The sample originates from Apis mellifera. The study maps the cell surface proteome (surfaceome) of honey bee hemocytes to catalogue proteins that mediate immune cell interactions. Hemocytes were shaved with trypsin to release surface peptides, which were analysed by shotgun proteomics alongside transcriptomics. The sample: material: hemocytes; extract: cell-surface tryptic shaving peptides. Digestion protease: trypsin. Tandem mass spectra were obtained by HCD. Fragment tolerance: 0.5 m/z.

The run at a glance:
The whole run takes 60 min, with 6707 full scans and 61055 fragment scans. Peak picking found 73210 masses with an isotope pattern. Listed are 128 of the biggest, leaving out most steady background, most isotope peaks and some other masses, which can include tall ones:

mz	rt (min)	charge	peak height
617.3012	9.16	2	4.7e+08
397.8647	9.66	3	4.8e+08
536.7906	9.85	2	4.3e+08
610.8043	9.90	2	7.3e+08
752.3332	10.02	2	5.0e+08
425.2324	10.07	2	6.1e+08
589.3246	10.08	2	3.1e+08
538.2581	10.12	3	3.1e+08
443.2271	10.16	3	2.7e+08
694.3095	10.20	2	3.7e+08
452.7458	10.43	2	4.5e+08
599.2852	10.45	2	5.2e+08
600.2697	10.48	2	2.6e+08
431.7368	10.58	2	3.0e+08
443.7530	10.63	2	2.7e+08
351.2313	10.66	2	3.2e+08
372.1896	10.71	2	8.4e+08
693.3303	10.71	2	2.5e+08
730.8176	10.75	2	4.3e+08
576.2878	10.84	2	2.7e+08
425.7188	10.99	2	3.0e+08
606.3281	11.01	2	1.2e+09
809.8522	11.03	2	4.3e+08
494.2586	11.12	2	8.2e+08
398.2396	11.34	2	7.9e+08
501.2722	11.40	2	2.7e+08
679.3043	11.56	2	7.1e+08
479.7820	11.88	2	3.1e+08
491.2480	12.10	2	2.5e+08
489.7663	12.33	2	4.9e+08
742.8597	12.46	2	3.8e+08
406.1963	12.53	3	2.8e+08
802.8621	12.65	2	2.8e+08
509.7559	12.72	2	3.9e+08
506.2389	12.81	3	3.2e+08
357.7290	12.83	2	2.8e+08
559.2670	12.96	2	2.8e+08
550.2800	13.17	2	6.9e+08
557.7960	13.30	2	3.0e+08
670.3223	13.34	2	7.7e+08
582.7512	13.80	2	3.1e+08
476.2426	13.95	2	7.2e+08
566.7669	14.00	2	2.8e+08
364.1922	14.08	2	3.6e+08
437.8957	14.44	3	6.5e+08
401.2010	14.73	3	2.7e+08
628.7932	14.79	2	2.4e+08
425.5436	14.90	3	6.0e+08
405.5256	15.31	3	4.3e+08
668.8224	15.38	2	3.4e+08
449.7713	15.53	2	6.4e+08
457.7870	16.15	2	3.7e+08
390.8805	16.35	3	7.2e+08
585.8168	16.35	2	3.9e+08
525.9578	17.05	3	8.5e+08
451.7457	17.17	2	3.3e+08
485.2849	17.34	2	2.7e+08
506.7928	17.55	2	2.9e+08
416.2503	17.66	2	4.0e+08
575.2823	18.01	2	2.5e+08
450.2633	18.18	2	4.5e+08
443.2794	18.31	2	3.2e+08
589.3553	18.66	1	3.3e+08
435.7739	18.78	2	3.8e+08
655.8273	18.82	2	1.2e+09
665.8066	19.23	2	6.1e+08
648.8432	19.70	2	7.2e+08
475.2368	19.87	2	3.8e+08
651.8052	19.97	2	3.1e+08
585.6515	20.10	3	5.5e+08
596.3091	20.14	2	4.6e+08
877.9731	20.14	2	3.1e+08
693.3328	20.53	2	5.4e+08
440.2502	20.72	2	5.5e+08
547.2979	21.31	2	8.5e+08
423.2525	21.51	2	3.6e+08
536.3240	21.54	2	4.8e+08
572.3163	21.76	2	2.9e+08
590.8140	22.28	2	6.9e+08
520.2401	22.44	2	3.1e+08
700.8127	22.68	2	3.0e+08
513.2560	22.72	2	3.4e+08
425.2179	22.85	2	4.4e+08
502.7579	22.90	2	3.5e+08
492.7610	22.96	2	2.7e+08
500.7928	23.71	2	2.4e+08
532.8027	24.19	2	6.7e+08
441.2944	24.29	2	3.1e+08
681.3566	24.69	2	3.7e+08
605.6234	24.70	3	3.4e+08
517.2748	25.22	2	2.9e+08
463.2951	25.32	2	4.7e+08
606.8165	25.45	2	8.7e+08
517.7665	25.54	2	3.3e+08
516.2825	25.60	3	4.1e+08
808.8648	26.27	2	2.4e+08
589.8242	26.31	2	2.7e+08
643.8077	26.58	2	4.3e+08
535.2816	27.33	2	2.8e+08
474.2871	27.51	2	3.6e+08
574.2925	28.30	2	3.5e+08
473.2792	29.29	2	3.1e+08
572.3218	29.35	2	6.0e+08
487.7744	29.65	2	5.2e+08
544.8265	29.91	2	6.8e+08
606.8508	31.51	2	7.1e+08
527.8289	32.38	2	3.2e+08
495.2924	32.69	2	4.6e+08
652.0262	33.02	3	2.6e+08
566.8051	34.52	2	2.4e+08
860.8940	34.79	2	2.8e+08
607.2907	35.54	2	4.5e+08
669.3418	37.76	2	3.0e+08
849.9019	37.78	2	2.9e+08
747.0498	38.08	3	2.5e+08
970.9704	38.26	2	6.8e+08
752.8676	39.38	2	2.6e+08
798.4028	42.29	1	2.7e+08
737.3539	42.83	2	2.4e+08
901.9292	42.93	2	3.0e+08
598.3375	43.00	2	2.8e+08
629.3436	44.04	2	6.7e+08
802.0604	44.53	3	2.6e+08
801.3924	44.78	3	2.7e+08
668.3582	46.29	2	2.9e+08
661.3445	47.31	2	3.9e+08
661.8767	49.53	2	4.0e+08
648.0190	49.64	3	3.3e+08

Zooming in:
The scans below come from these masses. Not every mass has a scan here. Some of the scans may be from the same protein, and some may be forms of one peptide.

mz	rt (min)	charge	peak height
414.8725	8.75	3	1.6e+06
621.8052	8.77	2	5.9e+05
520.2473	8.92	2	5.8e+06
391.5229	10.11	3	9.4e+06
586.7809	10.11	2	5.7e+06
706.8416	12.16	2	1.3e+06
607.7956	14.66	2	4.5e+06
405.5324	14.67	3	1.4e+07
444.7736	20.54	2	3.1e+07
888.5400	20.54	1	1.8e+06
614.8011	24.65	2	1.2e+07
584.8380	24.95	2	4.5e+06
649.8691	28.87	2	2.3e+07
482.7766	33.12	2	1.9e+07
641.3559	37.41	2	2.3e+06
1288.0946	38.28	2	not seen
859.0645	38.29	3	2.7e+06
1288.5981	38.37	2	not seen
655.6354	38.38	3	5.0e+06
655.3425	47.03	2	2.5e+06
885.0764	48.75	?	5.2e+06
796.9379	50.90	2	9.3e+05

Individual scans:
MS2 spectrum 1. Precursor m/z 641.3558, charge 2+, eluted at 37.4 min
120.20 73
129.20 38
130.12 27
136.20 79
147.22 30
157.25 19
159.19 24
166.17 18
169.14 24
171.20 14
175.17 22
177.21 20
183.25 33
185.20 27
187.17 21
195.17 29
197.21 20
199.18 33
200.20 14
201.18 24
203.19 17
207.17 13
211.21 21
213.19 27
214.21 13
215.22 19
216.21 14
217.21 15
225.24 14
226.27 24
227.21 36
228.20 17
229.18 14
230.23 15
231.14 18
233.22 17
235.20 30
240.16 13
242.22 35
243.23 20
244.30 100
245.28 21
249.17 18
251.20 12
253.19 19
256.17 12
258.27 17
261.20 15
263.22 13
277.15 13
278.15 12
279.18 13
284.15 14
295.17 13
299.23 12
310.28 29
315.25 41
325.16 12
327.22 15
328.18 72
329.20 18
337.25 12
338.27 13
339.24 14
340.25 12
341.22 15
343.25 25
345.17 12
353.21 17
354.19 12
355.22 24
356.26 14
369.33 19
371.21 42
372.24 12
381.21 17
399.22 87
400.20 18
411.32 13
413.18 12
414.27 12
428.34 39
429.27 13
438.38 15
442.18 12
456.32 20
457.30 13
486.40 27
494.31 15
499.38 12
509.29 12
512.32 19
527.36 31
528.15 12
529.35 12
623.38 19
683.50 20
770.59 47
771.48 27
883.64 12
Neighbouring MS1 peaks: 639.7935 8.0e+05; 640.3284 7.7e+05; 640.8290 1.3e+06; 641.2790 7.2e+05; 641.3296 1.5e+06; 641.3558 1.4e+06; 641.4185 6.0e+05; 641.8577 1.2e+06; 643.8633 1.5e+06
What each peak is:
147.22: y1
244.30: y2
315.25: y3
428.34: y4
527.36: y5
683.50: y7
770.59: y8
883.64: y9
213.19: b2
328.18: b3
399.22: b4
512.32: b5
129.20: y1-H2O
226.27: y2-H2O
227.21: y2-NH3
411.32: y4-NH3
195.17: b2-H2O
381.21: b4-H2O
494.31: b5-H2O
185.20: a2
371.21: a4
400.20: b4 iso1
429.27: y4 iso1
771.48: y8 iso1
Potential peptides: {"[-17.0265]-QTDALSGVVLAPK": "near certain, 99%"}
From: ATPase family AAA domain-containing protein 3A homolog (551329, A0A7M7GJ41)

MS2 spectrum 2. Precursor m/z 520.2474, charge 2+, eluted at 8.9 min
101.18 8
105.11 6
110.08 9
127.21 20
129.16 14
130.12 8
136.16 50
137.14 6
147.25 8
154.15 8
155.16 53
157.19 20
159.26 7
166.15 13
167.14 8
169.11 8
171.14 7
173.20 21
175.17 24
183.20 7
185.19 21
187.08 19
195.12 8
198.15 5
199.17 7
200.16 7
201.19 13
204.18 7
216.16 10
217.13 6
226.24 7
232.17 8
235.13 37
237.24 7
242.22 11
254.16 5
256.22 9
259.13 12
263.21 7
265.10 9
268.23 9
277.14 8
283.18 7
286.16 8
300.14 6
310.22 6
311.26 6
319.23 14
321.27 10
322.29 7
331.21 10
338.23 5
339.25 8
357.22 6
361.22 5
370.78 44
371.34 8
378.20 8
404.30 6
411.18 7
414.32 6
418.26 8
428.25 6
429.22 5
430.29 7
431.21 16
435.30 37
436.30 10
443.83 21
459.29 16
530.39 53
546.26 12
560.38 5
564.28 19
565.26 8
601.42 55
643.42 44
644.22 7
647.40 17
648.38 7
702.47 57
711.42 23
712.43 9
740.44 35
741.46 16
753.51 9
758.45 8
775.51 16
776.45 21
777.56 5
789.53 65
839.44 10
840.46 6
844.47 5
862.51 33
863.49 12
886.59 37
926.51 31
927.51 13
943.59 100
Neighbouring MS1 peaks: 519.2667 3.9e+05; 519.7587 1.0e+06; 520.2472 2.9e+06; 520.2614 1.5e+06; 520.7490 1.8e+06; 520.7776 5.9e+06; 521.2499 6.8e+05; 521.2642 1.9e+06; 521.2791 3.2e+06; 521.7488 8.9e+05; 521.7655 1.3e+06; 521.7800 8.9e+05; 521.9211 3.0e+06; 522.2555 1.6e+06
What each peak is:
175.17: y1
338.23: y2
435.30: y3
564.28: y4
711.42: y5
839.44: y6
926.51: y7
201.19: b2
702.47: b6
157.19: y1-H2O
321.27: y2-NH3
418.26: y3-NH3
183.20: b2-H2O
459.29: b4-NH3
173.20: a2
136.16: immonium Y
436.30: y3 iso1
565.26: y4 iso1
712.43: y5 iso1
840.46: y6 iso1
927.51: y7 iso1
Potential peptides: {"ISQM[+15.9949]EPYR": "near certain, 99%"}
From: ATPase family AAA domain-containing protein 3A homolog (551329, A0A7M7GJ41)

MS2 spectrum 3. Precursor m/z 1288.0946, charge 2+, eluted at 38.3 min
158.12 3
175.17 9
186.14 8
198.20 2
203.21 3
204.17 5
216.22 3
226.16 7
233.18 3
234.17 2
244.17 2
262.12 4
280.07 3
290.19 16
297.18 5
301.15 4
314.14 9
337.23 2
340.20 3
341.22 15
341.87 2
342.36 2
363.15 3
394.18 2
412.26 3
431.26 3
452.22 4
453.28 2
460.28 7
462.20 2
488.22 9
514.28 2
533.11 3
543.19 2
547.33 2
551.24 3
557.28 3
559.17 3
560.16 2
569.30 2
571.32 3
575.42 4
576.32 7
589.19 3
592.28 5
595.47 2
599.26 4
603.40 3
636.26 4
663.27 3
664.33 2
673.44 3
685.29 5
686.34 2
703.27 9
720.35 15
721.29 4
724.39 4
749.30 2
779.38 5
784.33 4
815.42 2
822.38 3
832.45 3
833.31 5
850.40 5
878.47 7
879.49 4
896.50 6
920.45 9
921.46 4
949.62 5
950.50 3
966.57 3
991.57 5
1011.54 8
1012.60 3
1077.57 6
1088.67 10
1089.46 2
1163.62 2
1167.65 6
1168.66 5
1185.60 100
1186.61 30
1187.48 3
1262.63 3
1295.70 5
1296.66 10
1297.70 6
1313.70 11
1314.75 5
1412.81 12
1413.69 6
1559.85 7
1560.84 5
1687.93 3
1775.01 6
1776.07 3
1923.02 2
What each peak is:
175.17: y1
290.19: y2
462.20: y4
576.32: y6
663.27: y7
720.35: y8
833.31: y9
920.45: y10
991.57: y11
1088.67: y12
1185.60: y13
1313.70: y14
1412.81: y15
1559.85: y16
1687.93: y17
1775.01: y18
186.14: b2
314.14: b3
1163.62: b10
1262.63: b11
559.17: y6-NH3
703.27: y8-NH3
815.42: y9-H2O
1167.65: y13-H2O
1295.70: y14-H2O
1296.66: y14-NH3
297.18: b3-NH3
394.18: b4-NH3
636.26: b6-H2O
784.33: b7-NH3
721.29: y8 iso1
921.46: y10 iso1
1186.61: y13 iso1
1297.70: y14-NH3 iso1
1314.75: y14 iso1
1413.69: y15 iso1
1560.84: y16 iso1
1776.07: y18 iso1
Potential peptides: {"NAQPQDFSQFVQPPASIGSGGGDDR": "near certain, 99%"}
From: ATPase family AAA domain-containing protein 3A homolog (551329, A0A7M7GJ41)

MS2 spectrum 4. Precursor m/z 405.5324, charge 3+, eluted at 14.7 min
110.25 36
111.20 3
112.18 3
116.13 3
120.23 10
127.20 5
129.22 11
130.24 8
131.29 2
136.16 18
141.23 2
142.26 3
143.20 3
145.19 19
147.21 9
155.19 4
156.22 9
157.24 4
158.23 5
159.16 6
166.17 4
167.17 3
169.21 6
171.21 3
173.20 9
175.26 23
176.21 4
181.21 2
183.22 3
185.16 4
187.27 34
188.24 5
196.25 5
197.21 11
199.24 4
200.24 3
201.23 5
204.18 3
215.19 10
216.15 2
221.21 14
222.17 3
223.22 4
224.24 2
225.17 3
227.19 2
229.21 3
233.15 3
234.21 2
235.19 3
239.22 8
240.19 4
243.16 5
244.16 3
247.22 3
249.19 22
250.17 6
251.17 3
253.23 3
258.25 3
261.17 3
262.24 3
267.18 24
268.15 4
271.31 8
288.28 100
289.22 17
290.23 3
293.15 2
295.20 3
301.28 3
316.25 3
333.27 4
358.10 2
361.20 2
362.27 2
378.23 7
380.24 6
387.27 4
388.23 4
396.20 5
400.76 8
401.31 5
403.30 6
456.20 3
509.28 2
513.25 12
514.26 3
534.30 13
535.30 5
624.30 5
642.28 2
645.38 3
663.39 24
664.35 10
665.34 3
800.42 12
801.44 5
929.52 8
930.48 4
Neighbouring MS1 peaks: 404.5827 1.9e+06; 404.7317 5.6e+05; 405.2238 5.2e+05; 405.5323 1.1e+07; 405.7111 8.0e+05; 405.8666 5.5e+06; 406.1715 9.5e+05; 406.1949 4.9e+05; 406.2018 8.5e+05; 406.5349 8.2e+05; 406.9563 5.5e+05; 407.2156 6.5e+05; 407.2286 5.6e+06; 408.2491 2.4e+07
What each peak is:
175.26: y1
288.28: y2
403.30: y3
534.30: y4
663.39: y5
800.42: y6
400.76: y6^2+
929.52: y7
173.20: b2
155.19: b2-H2O
145.19: a2
258.25: a3
110.25: immonium H
535.30: y4 iso1
664.35: y5 iso1
801.44: y6 iso1
930.48: y7 iso1
Potential peptides: {"ATIEHEMDLR": "near certain, 99%"}
From: ATPase family AAA domain-containing protein 3A homolog (551329, A0A7M7GJ41)

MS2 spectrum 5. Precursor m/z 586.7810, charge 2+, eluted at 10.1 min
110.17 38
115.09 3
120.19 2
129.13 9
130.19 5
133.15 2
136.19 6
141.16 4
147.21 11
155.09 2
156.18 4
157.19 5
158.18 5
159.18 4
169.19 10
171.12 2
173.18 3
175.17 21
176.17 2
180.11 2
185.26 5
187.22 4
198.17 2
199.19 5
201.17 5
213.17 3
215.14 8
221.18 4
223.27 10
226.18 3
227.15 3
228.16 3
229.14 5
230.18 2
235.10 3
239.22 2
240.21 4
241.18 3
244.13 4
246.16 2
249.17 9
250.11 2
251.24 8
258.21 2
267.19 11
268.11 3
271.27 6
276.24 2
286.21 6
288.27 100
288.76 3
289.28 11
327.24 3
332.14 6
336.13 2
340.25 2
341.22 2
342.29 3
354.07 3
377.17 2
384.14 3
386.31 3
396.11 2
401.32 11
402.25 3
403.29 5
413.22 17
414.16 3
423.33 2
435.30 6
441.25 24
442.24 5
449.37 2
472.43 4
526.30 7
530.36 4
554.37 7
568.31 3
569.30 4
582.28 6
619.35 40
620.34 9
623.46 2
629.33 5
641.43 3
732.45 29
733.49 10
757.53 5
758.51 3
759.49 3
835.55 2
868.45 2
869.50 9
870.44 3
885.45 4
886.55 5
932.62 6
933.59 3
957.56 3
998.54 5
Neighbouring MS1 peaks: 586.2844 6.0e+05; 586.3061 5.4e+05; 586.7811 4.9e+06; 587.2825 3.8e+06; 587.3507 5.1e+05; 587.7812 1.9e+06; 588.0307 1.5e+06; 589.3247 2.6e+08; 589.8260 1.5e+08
What each peak is:
288.27: y2
403.29: y3
619.35: y5
732.45: y6
869.50: y7
441.25: b4
554.37: b5
641.43: b6
885.45: b8
271.27: y2-NH3
386.31: y3-NH3
286.21: b3-H2O
147.21: a2
276.24: a3
413.22: a4
175.17: b2 or y1
110.17: immonium H
442.24: b4 iso1
620.34: y5 iso1
733.49: y6 iso1
870.44: y7 iso1
Potential peptides: {"SSEHISEDLR": "near certain, 99%"}
From: ATPase family AAA domain-containing protein 3A homolog (551329, A0A7M7GJ41)

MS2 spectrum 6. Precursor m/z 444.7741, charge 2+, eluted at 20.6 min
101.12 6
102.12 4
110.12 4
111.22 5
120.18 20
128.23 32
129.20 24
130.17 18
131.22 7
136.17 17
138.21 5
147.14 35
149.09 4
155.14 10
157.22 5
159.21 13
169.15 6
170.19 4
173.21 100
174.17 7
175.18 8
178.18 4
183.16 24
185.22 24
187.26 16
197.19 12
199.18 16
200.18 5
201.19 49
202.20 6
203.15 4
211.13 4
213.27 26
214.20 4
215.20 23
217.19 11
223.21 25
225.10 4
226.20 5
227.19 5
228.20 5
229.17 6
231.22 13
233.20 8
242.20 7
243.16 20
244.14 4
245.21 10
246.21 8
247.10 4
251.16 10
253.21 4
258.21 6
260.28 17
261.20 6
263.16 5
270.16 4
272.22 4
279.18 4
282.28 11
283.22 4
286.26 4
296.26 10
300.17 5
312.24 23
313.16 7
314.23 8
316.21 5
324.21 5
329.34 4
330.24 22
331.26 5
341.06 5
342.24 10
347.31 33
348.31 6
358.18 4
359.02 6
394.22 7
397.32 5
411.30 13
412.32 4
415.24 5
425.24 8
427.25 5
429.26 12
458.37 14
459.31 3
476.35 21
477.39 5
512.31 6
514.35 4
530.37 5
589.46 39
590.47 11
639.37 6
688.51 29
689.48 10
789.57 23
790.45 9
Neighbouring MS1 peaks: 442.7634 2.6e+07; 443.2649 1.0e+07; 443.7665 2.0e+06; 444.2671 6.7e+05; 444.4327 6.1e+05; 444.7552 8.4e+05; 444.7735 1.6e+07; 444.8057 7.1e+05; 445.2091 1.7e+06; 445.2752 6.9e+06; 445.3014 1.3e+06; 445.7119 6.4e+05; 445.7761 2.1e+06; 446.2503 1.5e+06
What each peak is:
147.14: y1
260.28: y2
347.31: y3
476.35: y4
589.46: y5
688.51: y6
789.57: y7
201.19: b2
300.17: b3
329.34: y3-H2O
330.24: y3-NH3
458.37: y4-H2O
183.16: b2-H2O
282.28: b3-H2O
173.21: a2
272.22: a3
477.39: y4 iso1
590.47: y5 iso1
689.48: y6 iso1
790.45: y7 iso1
Potential peptides: {"VTVLESIK": "near certain, 99%"}
From: ATPase family AAA domain-containing protein 3A homolog (551329, A0A7M7GJ41)

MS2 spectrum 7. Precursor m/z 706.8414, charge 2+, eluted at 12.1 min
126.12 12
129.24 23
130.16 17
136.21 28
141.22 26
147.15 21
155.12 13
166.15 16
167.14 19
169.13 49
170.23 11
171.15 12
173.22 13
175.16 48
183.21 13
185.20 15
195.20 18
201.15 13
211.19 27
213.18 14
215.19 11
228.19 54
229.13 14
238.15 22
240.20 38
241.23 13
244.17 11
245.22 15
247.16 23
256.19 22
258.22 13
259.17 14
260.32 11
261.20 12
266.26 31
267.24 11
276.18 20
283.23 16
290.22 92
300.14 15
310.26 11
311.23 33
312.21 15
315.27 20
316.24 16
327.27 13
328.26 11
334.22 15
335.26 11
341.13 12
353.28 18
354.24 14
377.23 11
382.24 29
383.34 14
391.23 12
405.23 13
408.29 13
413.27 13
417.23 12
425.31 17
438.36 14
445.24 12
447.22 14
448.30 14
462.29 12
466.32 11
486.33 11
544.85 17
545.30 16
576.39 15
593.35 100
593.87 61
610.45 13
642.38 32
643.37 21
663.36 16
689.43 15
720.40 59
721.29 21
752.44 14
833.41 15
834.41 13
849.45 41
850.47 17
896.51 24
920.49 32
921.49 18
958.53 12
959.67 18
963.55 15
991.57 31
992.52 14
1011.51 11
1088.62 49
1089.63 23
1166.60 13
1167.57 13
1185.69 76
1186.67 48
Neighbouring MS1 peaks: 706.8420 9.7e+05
Compared with scan 3, this peptide measures about 1162.51 Da lighter. Recurring here: scan 3's y6, y7, y8, y9, y10, y11, y12 and y13.
What each peak is:
175.16: y1
290.22: y2
405.23: y3
462.29: y4
576.39: y6
663.36: y7
720.40: y8
833.41: y9
417.23: y9^2+
920.49: y10
991.57: y11
1088.62: y12
544.85: y12^2+
1185.69: y13
593.35: y13^2+
228.19: b2
445.24: y4-NH3
211.19: b2-NH3
721.29: y8 iso1
921.49: y10 iso1
992.52: y11 iso1
1089.63: y12 iso1
1186.67: y13 iso1
Potential peptides: {"VQPPASIGSGGGDDR": "near certain, 99%"}
From: ATPase family AAA domain-containing protein 3A homolog (551329, A0A7M7GJ41)

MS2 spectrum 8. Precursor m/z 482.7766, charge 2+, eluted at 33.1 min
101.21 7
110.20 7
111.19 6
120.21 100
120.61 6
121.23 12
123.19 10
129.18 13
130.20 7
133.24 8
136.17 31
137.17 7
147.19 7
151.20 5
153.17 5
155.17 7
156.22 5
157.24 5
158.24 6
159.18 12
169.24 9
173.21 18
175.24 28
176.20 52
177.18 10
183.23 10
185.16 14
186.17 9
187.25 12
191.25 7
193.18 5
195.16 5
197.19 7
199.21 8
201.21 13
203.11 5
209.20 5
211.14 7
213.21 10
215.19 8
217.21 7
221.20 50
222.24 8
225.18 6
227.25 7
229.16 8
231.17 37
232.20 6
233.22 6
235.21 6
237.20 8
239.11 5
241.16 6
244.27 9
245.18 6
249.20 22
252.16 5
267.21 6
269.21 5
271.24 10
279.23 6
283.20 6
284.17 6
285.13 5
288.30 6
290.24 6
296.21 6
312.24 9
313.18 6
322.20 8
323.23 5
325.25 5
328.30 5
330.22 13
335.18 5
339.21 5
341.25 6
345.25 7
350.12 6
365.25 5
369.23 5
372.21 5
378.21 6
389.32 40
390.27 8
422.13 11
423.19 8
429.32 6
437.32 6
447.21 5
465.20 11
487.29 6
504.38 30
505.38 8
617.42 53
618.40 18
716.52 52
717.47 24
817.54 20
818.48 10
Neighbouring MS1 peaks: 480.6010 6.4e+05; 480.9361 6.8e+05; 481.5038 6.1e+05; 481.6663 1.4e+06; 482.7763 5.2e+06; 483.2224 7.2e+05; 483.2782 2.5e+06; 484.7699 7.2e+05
What each peak is:
175.24: y1
288.30: y2
389.32: y3
504.38: y4
617.42: y5
716.52: y6
817.54: y7
249.20: b2
271.24: y2-NH3
487.29: y4-NH3
231.17: b2-H2O
330.22: b3-H2O
221.20: a2
390.27: y3 iso1
505.38: y4 iso1
618.40: y5 iso1
717.47: y6 iso1
818.48: y7 iso1
Potential peptides: {"FTVLDTLR": "near certain, 99%"}
From: ATPase family AAA domain-containing protein 3A homolog (551329, A0A7M7GJ41)

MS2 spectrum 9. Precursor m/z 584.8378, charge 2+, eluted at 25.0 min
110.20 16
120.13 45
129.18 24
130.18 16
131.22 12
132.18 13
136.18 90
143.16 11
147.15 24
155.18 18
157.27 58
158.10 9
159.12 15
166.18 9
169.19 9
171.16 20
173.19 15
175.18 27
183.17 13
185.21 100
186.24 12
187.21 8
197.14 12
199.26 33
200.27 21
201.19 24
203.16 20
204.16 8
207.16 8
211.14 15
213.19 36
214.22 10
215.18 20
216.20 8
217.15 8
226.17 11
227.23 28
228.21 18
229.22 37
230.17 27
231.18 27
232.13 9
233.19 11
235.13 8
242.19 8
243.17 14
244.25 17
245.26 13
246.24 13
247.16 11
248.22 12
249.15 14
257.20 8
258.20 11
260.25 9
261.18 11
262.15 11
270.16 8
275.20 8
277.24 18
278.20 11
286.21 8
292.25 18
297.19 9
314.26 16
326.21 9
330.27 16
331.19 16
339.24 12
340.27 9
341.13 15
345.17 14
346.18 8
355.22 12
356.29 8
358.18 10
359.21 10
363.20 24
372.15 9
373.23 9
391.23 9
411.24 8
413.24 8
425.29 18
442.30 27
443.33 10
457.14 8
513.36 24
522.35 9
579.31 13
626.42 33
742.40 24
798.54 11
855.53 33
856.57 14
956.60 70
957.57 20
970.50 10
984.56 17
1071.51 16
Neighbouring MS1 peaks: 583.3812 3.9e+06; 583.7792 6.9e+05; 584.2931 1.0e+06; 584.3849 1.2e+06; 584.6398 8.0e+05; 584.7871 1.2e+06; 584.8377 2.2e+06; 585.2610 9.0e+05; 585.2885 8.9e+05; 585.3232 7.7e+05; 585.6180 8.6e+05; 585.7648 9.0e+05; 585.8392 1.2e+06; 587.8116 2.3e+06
What each peak is:
175.18: y1
345.17: y3
442.30: y4
513.36: y5
626.42: y6
798.54: y8
855.53: y9
956.60: y10
213.19: b2
314.26: b3
157.27: y1-H2O
215.18: y2-NH3
425.29: y4-NH3
185.21: a2
286.21: a3
443.33: y4 iso1
856.57: y9 iso1
957.57: y10 iso1
Potential peptides: {"IVTGGDLAPLGR": "near certain, 99%"}
From: ATPase family AAA domain-containing protein 3A homolog (551329, A0A7M7GJ41)

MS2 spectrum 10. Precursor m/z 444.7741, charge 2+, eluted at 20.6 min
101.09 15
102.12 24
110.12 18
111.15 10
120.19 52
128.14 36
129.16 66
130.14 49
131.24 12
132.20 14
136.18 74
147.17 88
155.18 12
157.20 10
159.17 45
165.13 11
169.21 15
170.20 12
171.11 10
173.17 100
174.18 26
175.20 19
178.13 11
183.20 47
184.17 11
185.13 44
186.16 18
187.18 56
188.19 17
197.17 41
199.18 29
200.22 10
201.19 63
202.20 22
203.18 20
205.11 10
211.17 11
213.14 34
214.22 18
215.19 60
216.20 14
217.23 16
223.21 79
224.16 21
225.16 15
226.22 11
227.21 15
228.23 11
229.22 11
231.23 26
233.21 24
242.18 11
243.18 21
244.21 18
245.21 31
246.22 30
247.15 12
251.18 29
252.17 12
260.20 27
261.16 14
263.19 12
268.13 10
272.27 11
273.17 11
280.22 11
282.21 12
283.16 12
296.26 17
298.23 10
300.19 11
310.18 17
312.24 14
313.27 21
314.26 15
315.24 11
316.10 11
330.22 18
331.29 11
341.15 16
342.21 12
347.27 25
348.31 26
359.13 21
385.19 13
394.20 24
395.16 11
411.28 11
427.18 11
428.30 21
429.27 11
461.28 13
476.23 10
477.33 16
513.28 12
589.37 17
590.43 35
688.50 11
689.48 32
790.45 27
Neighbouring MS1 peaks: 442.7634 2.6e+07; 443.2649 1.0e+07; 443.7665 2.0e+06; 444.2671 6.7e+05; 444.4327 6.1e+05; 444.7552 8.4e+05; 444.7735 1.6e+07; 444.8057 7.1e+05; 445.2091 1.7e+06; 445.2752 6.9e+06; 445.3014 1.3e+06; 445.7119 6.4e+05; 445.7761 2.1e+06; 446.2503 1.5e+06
Same precursor as scan 6 and at about the same time. Recurring here: scan 6's b2, b3, y1, y2, y3, y4, y5 and y6.
What each peak is:
147.17: y1
260.20: y2
347.27: y3
476.23: y4
589.37: y5
688.50: y6
201.19: b2
300.19: b3
129.16: y1-H2O
242.18: y2-H2O
183.20: b2-H2O
282.21: b3-H2O
173.17: a2
272.27: a3
Potential peptides: {"VTVLESIK": "near certain, 99%"}
From: ATPase family AAA domain-containing protein 3A homolog (551329, A0A7M7GJ41)

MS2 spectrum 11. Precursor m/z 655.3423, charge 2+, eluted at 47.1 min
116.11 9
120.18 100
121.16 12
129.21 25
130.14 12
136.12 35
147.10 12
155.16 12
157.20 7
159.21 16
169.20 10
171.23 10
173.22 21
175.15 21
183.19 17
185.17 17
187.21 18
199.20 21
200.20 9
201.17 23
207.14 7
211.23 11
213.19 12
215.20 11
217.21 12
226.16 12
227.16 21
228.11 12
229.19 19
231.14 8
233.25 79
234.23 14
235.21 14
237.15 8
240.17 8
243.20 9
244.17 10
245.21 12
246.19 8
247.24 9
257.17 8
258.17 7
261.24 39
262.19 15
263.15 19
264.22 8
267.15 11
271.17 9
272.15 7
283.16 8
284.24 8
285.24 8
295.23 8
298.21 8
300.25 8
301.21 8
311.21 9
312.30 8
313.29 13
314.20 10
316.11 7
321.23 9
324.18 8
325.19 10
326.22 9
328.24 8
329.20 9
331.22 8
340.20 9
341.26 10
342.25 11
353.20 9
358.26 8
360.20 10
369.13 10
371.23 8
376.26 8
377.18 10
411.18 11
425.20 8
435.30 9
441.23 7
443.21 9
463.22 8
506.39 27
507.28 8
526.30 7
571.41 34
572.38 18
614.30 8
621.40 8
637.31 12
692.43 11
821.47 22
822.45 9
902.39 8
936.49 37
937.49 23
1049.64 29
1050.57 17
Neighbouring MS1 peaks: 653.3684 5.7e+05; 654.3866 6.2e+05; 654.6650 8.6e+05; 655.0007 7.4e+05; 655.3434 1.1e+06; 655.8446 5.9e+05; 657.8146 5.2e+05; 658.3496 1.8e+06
What each peak is:
175.15: y1
435.30: y3
506.39: y4
621.40: y5
311.21: y5^2+
692.43: y6
821.47: y7
936.49: y8
1049.64: y9
261.24: b2
157.20: y1-H2O
243.20: b2-H2O
233.25: a2
120.18: immonium F
507.28: y4 iso1
822.45: y7 iso1
937.49: y8 iso1
1050.57: y9 iso1
Potential peptides: {"LFIDEADAFLR": "near certain, 99%"}
From: ATPase family AAA domain-containing protein 3A homolog (551329, A0A7M7GJ41)

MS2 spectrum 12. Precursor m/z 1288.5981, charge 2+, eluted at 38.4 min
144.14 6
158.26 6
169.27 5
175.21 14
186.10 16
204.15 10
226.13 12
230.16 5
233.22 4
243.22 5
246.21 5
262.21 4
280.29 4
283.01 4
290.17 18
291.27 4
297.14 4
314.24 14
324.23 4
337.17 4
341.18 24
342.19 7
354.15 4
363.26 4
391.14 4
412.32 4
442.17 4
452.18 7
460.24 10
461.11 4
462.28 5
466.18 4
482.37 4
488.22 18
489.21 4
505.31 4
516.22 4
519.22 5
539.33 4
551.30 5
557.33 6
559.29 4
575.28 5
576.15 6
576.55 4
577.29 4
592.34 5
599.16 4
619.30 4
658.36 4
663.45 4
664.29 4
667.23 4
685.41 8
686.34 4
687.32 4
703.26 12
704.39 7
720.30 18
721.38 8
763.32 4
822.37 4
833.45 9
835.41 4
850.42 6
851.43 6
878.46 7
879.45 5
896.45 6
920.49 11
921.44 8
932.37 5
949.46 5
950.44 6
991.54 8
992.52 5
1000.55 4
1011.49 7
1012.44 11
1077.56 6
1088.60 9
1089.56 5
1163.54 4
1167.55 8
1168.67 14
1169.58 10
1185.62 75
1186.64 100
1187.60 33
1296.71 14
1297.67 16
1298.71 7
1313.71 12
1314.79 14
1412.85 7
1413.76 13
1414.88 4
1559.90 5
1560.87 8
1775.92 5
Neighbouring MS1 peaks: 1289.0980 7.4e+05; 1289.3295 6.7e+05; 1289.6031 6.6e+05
What each peak is:
175.21: y1
290.17: y2
462.28: y4
519.22: y5
663.45: y7
720.30: y8
833.45: y9
920.49: y10
991.54: y11
1088.60: y12
1185.62: y13
1313.71: y14
1412.85: y15
1559.90: y16
186.10: b2
314.24: b3
539.33: b5
1163.54: b10
559.29: y6-NH3
703.26: y8-NH3
1167.55: y13-H2O
1168.67: y13-NH3
1296.71: y14-NH3
1186.64: y23-H2O^2+
169.27: b2-NH3
297.14: b3-NH3
704.39: y8-NH3 iso1
721.38: y8 iso1
921.44: y10 iso1
992.52: y11 iso1
1089.56: y12 iso1
1169.58: y13-NH3 iso1
Potential peptides: {"NAQPQDFSQFVQPPASIGSGGGDDR at M+1": "near certain, 98%"}
From: ATPase family AAA domain-containing protein 3A homolog (551329, A0A7M7GJ41)

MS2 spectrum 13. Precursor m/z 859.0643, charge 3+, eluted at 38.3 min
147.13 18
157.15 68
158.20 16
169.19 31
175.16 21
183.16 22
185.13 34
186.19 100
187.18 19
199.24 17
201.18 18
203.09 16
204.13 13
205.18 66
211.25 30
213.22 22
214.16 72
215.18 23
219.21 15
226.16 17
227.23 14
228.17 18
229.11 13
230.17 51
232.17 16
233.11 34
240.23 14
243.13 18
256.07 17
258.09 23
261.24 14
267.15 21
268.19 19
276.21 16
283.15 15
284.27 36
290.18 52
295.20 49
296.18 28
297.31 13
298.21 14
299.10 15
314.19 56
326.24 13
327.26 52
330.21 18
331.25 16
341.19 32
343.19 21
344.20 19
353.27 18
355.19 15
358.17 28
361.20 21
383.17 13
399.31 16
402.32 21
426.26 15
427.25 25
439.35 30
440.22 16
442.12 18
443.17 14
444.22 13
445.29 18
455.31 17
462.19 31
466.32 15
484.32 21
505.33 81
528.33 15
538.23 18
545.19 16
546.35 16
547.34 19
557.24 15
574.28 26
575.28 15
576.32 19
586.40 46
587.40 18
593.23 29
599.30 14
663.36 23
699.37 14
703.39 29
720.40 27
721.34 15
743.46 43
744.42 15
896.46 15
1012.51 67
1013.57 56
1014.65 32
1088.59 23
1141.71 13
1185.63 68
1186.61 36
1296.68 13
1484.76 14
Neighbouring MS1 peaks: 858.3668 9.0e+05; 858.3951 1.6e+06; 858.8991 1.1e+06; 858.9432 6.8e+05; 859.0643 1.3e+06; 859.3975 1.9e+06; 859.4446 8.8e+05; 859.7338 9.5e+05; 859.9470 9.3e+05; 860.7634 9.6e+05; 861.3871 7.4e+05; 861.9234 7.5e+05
The same neutral mass as scan 3, in a different charge state and at about the same time. Shared peaks include that scan's y1, y2, y4, y6, y7, y8, y12 and y13.
What each peak is:
175.16: y1
290.18: y2
203.09: y3^2+
462.19: y4
576.32: y6
663.36: y7
720.40: y8
1088.59: y12
1185.63: y13
593.23: y13^2+
186.19: b2
314.19: b3
157.15: y1-H2O
721.34: y8 iso1
1186.61: y13 iso1
Potential peptides: {"NAQPQDFSQFVQPPASIGSGGGDDR": "very likely, 90%"}
From: ATPase family AAA domain-containing protein 3A homolog (551329, A0A7M7GJ41)

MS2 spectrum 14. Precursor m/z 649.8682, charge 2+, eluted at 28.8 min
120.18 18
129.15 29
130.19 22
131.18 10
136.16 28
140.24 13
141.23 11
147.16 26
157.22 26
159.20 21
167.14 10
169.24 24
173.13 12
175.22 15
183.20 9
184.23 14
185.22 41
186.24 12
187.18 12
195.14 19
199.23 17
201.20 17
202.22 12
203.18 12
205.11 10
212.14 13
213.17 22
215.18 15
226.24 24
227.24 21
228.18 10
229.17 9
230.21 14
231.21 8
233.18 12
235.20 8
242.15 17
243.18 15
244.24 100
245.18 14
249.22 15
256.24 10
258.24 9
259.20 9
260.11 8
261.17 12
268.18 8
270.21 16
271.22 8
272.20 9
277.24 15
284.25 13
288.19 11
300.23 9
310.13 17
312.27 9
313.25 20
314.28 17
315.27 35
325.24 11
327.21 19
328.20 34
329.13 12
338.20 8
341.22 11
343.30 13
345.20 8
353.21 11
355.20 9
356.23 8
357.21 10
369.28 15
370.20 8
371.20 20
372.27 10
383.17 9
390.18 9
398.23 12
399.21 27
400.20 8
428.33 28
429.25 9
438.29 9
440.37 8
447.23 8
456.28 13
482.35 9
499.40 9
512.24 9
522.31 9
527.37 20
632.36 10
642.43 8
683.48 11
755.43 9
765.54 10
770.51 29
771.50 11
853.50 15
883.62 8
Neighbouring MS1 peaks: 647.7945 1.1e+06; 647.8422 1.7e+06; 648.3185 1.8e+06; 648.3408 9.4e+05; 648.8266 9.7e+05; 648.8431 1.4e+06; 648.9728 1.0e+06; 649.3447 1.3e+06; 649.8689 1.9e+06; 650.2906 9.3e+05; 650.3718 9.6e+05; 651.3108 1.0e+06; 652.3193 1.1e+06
Against scan 1, this peptide measures about 17.02 Da heavier. Recurring here: scan 1's y1, y2, y3, y4, y5, y7, y8 and y9. Moved by the same mass: scan 1's b2 to 230.21, b3 to 345.20.
What each peak is:
147.16: y1
244.24: y2
315.27: y3
428.33: y4
527.37: y5
683.48: y7
770.51: y8
883.62: y9
230.21: b2
345.20: b3
129.15: y1-H2O
212.14: b2-H2O
213.17: b2-NH3
327.21: b3-H2O
328.20: b3-NH3
398.23: b4-H2O
399.21: b4-NH3
512.24: b5-NH3
755.43: b8-NH3
853.50: b9-H2O
400.20: b4-NH3 iso1
429.25: y4 iso1
771.50: y8 iso1
Potential peptides: {"QTDALSGVVLAPK": "near certain, 99%"}
From: ATPase family AAA domain-containing protein 3A homolog (551329, A0A7M7GJ41)

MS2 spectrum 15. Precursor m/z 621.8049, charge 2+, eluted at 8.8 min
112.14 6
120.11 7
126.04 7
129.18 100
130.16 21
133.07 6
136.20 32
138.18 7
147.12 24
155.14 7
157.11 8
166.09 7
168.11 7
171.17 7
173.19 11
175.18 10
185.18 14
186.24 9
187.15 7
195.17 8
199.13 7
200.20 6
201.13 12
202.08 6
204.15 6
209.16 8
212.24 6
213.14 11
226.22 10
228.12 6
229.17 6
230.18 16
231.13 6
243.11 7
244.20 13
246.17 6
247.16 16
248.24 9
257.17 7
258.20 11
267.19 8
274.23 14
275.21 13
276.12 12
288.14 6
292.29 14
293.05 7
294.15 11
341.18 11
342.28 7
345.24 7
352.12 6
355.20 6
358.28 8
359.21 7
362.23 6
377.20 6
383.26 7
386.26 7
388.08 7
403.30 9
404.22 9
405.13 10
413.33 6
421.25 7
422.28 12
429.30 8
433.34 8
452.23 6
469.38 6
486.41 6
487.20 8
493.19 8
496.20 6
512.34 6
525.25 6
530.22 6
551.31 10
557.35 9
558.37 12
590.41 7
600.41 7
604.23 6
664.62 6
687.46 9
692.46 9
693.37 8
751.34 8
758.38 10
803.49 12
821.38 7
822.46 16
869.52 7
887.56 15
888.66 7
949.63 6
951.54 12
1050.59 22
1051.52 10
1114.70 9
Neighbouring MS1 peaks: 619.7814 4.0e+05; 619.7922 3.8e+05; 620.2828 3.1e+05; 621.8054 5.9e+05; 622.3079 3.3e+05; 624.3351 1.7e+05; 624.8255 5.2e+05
What each peak is:
147.12: y1
294.15: y2
422.28: y3
551.31: y4
751.34: y6
822.46: y7
951.54: y8
1114.70: y9
292.29: b2
421.25: b3
692.46: b6
821.38: b7
949.63: b8
129.18: y1-H2O
274.23: b2-H2O
403.30: b3-H2O
803.49: b7-H2O
404.22: b3-NH3 or y3-H2O
136.20: immonium Y
Potential peptides: {"KYEASIEQM[+15.9949]K": "near certain, 99%"}
From: ATPase family AAA domain-containing protein 3A homolog (551329, A0A7M7GJ41)

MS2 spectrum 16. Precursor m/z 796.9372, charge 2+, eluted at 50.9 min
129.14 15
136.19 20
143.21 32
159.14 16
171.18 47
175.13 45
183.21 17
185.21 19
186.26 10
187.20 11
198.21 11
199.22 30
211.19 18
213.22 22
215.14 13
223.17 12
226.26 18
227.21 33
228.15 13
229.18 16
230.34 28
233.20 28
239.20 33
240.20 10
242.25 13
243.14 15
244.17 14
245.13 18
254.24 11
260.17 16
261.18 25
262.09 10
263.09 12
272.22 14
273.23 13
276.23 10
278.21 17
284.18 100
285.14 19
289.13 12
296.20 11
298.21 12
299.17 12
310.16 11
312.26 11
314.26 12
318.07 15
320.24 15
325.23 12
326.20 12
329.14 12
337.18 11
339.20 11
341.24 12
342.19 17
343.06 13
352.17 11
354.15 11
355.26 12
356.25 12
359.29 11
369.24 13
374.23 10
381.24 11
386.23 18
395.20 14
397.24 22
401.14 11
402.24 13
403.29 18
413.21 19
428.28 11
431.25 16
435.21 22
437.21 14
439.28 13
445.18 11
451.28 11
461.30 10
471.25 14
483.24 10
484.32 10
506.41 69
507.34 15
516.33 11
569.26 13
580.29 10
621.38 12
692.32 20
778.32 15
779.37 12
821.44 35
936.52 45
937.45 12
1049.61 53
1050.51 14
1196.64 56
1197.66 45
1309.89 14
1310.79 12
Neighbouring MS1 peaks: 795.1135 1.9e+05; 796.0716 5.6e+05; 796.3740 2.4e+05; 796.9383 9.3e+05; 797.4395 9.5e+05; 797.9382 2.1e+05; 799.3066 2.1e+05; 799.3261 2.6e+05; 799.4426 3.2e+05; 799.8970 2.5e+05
Compared with scan 11, the neutral mass is about 283.19 Da heavier. Shared peaks include that scan's y1, y3, y4, y5, y6, y7, y8 and y9.
What each peak is:
175.13: y1
435.21: y3
506.41: y4
621.38: y5
692.32: y6
821.44: y7
936.52: y8
1049.61: y9
1196.64: y10
1309.89: y11
171.18: b2
284.18: b3
397.24: b4
143.21: a2
369.24: a4
516.33: a5 or y9-H2O^2+
507.34: y4 iso1
937.45: y8 iso1
1050.51: y9 iso1
1197.66: y10 iso1
1310.79: y11 iso1
Potential peptides: {"GLLLFIDEADAFLR": "near certain, 99%"}
From: ATPase family AAA domain-containing protein 3A homolog (551329, A0A7M7GJ41)

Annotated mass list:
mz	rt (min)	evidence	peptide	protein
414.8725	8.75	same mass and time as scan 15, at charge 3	KYEASIEQM[+15.9949]K	ATPase family AAA domain-containing protein 3A homolog (A0A7M7GJ41)
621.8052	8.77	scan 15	KYEASIEQM[+15.9949]K	ATPase family AAA domain-containing protein 3A homolog (A0A7M7GJ41)
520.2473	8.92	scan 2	ISQM[+15.9949]EPYR	ATPase family AAA domain-containing protein 3A homolog (A0A7M7GJ41)
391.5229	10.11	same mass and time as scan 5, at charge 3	SSEHISEDLR	ATPase family AAA domain-containing protein 3A homolog (A0A7M7GJ41)
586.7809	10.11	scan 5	SSEHISEDLR	ATPase family AAA domain-containing protein 3A homolog (A0A7M7GJ41)
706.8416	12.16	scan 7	VQPPASIGSGGGDDR	ATPase family AAA domain-containing protein 3A homolog (A0A7M7GJ41)
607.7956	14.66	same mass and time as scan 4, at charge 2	ATIEHEMDLR	ATPase family AAA domain-containing protein 3A homolog (A0A7M7GJ41)
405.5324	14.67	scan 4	ATIEHEMDLR	ATPase family AAA domain-containing protein 3A homolog (A0A7M7GJ41)
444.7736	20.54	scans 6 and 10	VTVLESIK	ATPase family AAA domain-containing protein 3A homolog (A0A7M7GJ41)
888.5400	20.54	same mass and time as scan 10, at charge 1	VTVLESIK	ATPase family AAA domain-containing protein 3A homolog (A0A7M7GJ41)
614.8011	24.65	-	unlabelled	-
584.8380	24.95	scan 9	IVTGGDLAPLGR	ATPase family AAA domain-containing protein 3A homolog (A0A7M7GJ41)
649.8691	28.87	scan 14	QTDALSGVVLAPK	ATPase family AAA domain-containing protein 3A homolog (A0A7M7GJ41)
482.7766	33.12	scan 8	FTVLDTLR	ATPase family AAA domain-containing protein 3A homolog (A0A7M7GJ41)
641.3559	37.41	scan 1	[-17.0265]-QTDALSGVVLAPK	ATPase family AAA domain-containing protein 3A homolog (A0A7M7GJ41)
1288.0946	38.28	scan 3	NAQPQDFSQFVQPPASIGSGGGDDR	ATPase family AAA domain-containing protein 3A homolog (A0A7M7GJ41)
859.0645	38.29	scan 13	NAQPQDFSQFVQPPASIGSGGGDDR	ATPase family AAA domain-containing protein 3A homolog (A0A7M7GJ41)
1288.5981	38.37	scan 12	NAQPQDFSQFVQPPASIGSGGGDDR at M+1	ATPase family AAA domain-containing protein 3A homolog (A0A7M7GJ41)
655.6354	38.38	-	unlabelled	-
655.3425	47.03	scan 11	LFIDEADAFLR	ATPase family AAA domain-containing protein 3A homolog (A0A7M7GJ41)
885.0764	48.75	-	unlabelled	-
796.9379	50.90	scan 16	GLLLFIDEADAFLR	ATPase family AAA domain-containing protein 3A homolog (A0A7M7GJ41)

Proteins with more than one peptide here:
- Scans 1, 2, 3, 4, 5, 6, 7, 8, 9, 10, 11, 12, 13, 14, 15 and 16: 12 peptides of ATPase family AAA domain-containing protein 3A homolog (551329, A0A7M7GJ41). These scans cover residues 9-33, 39-46, 92-101, 169-178, 217-224, 288-295, 308-320, 372-383, 402-415 and 418-427 of its 608 residues.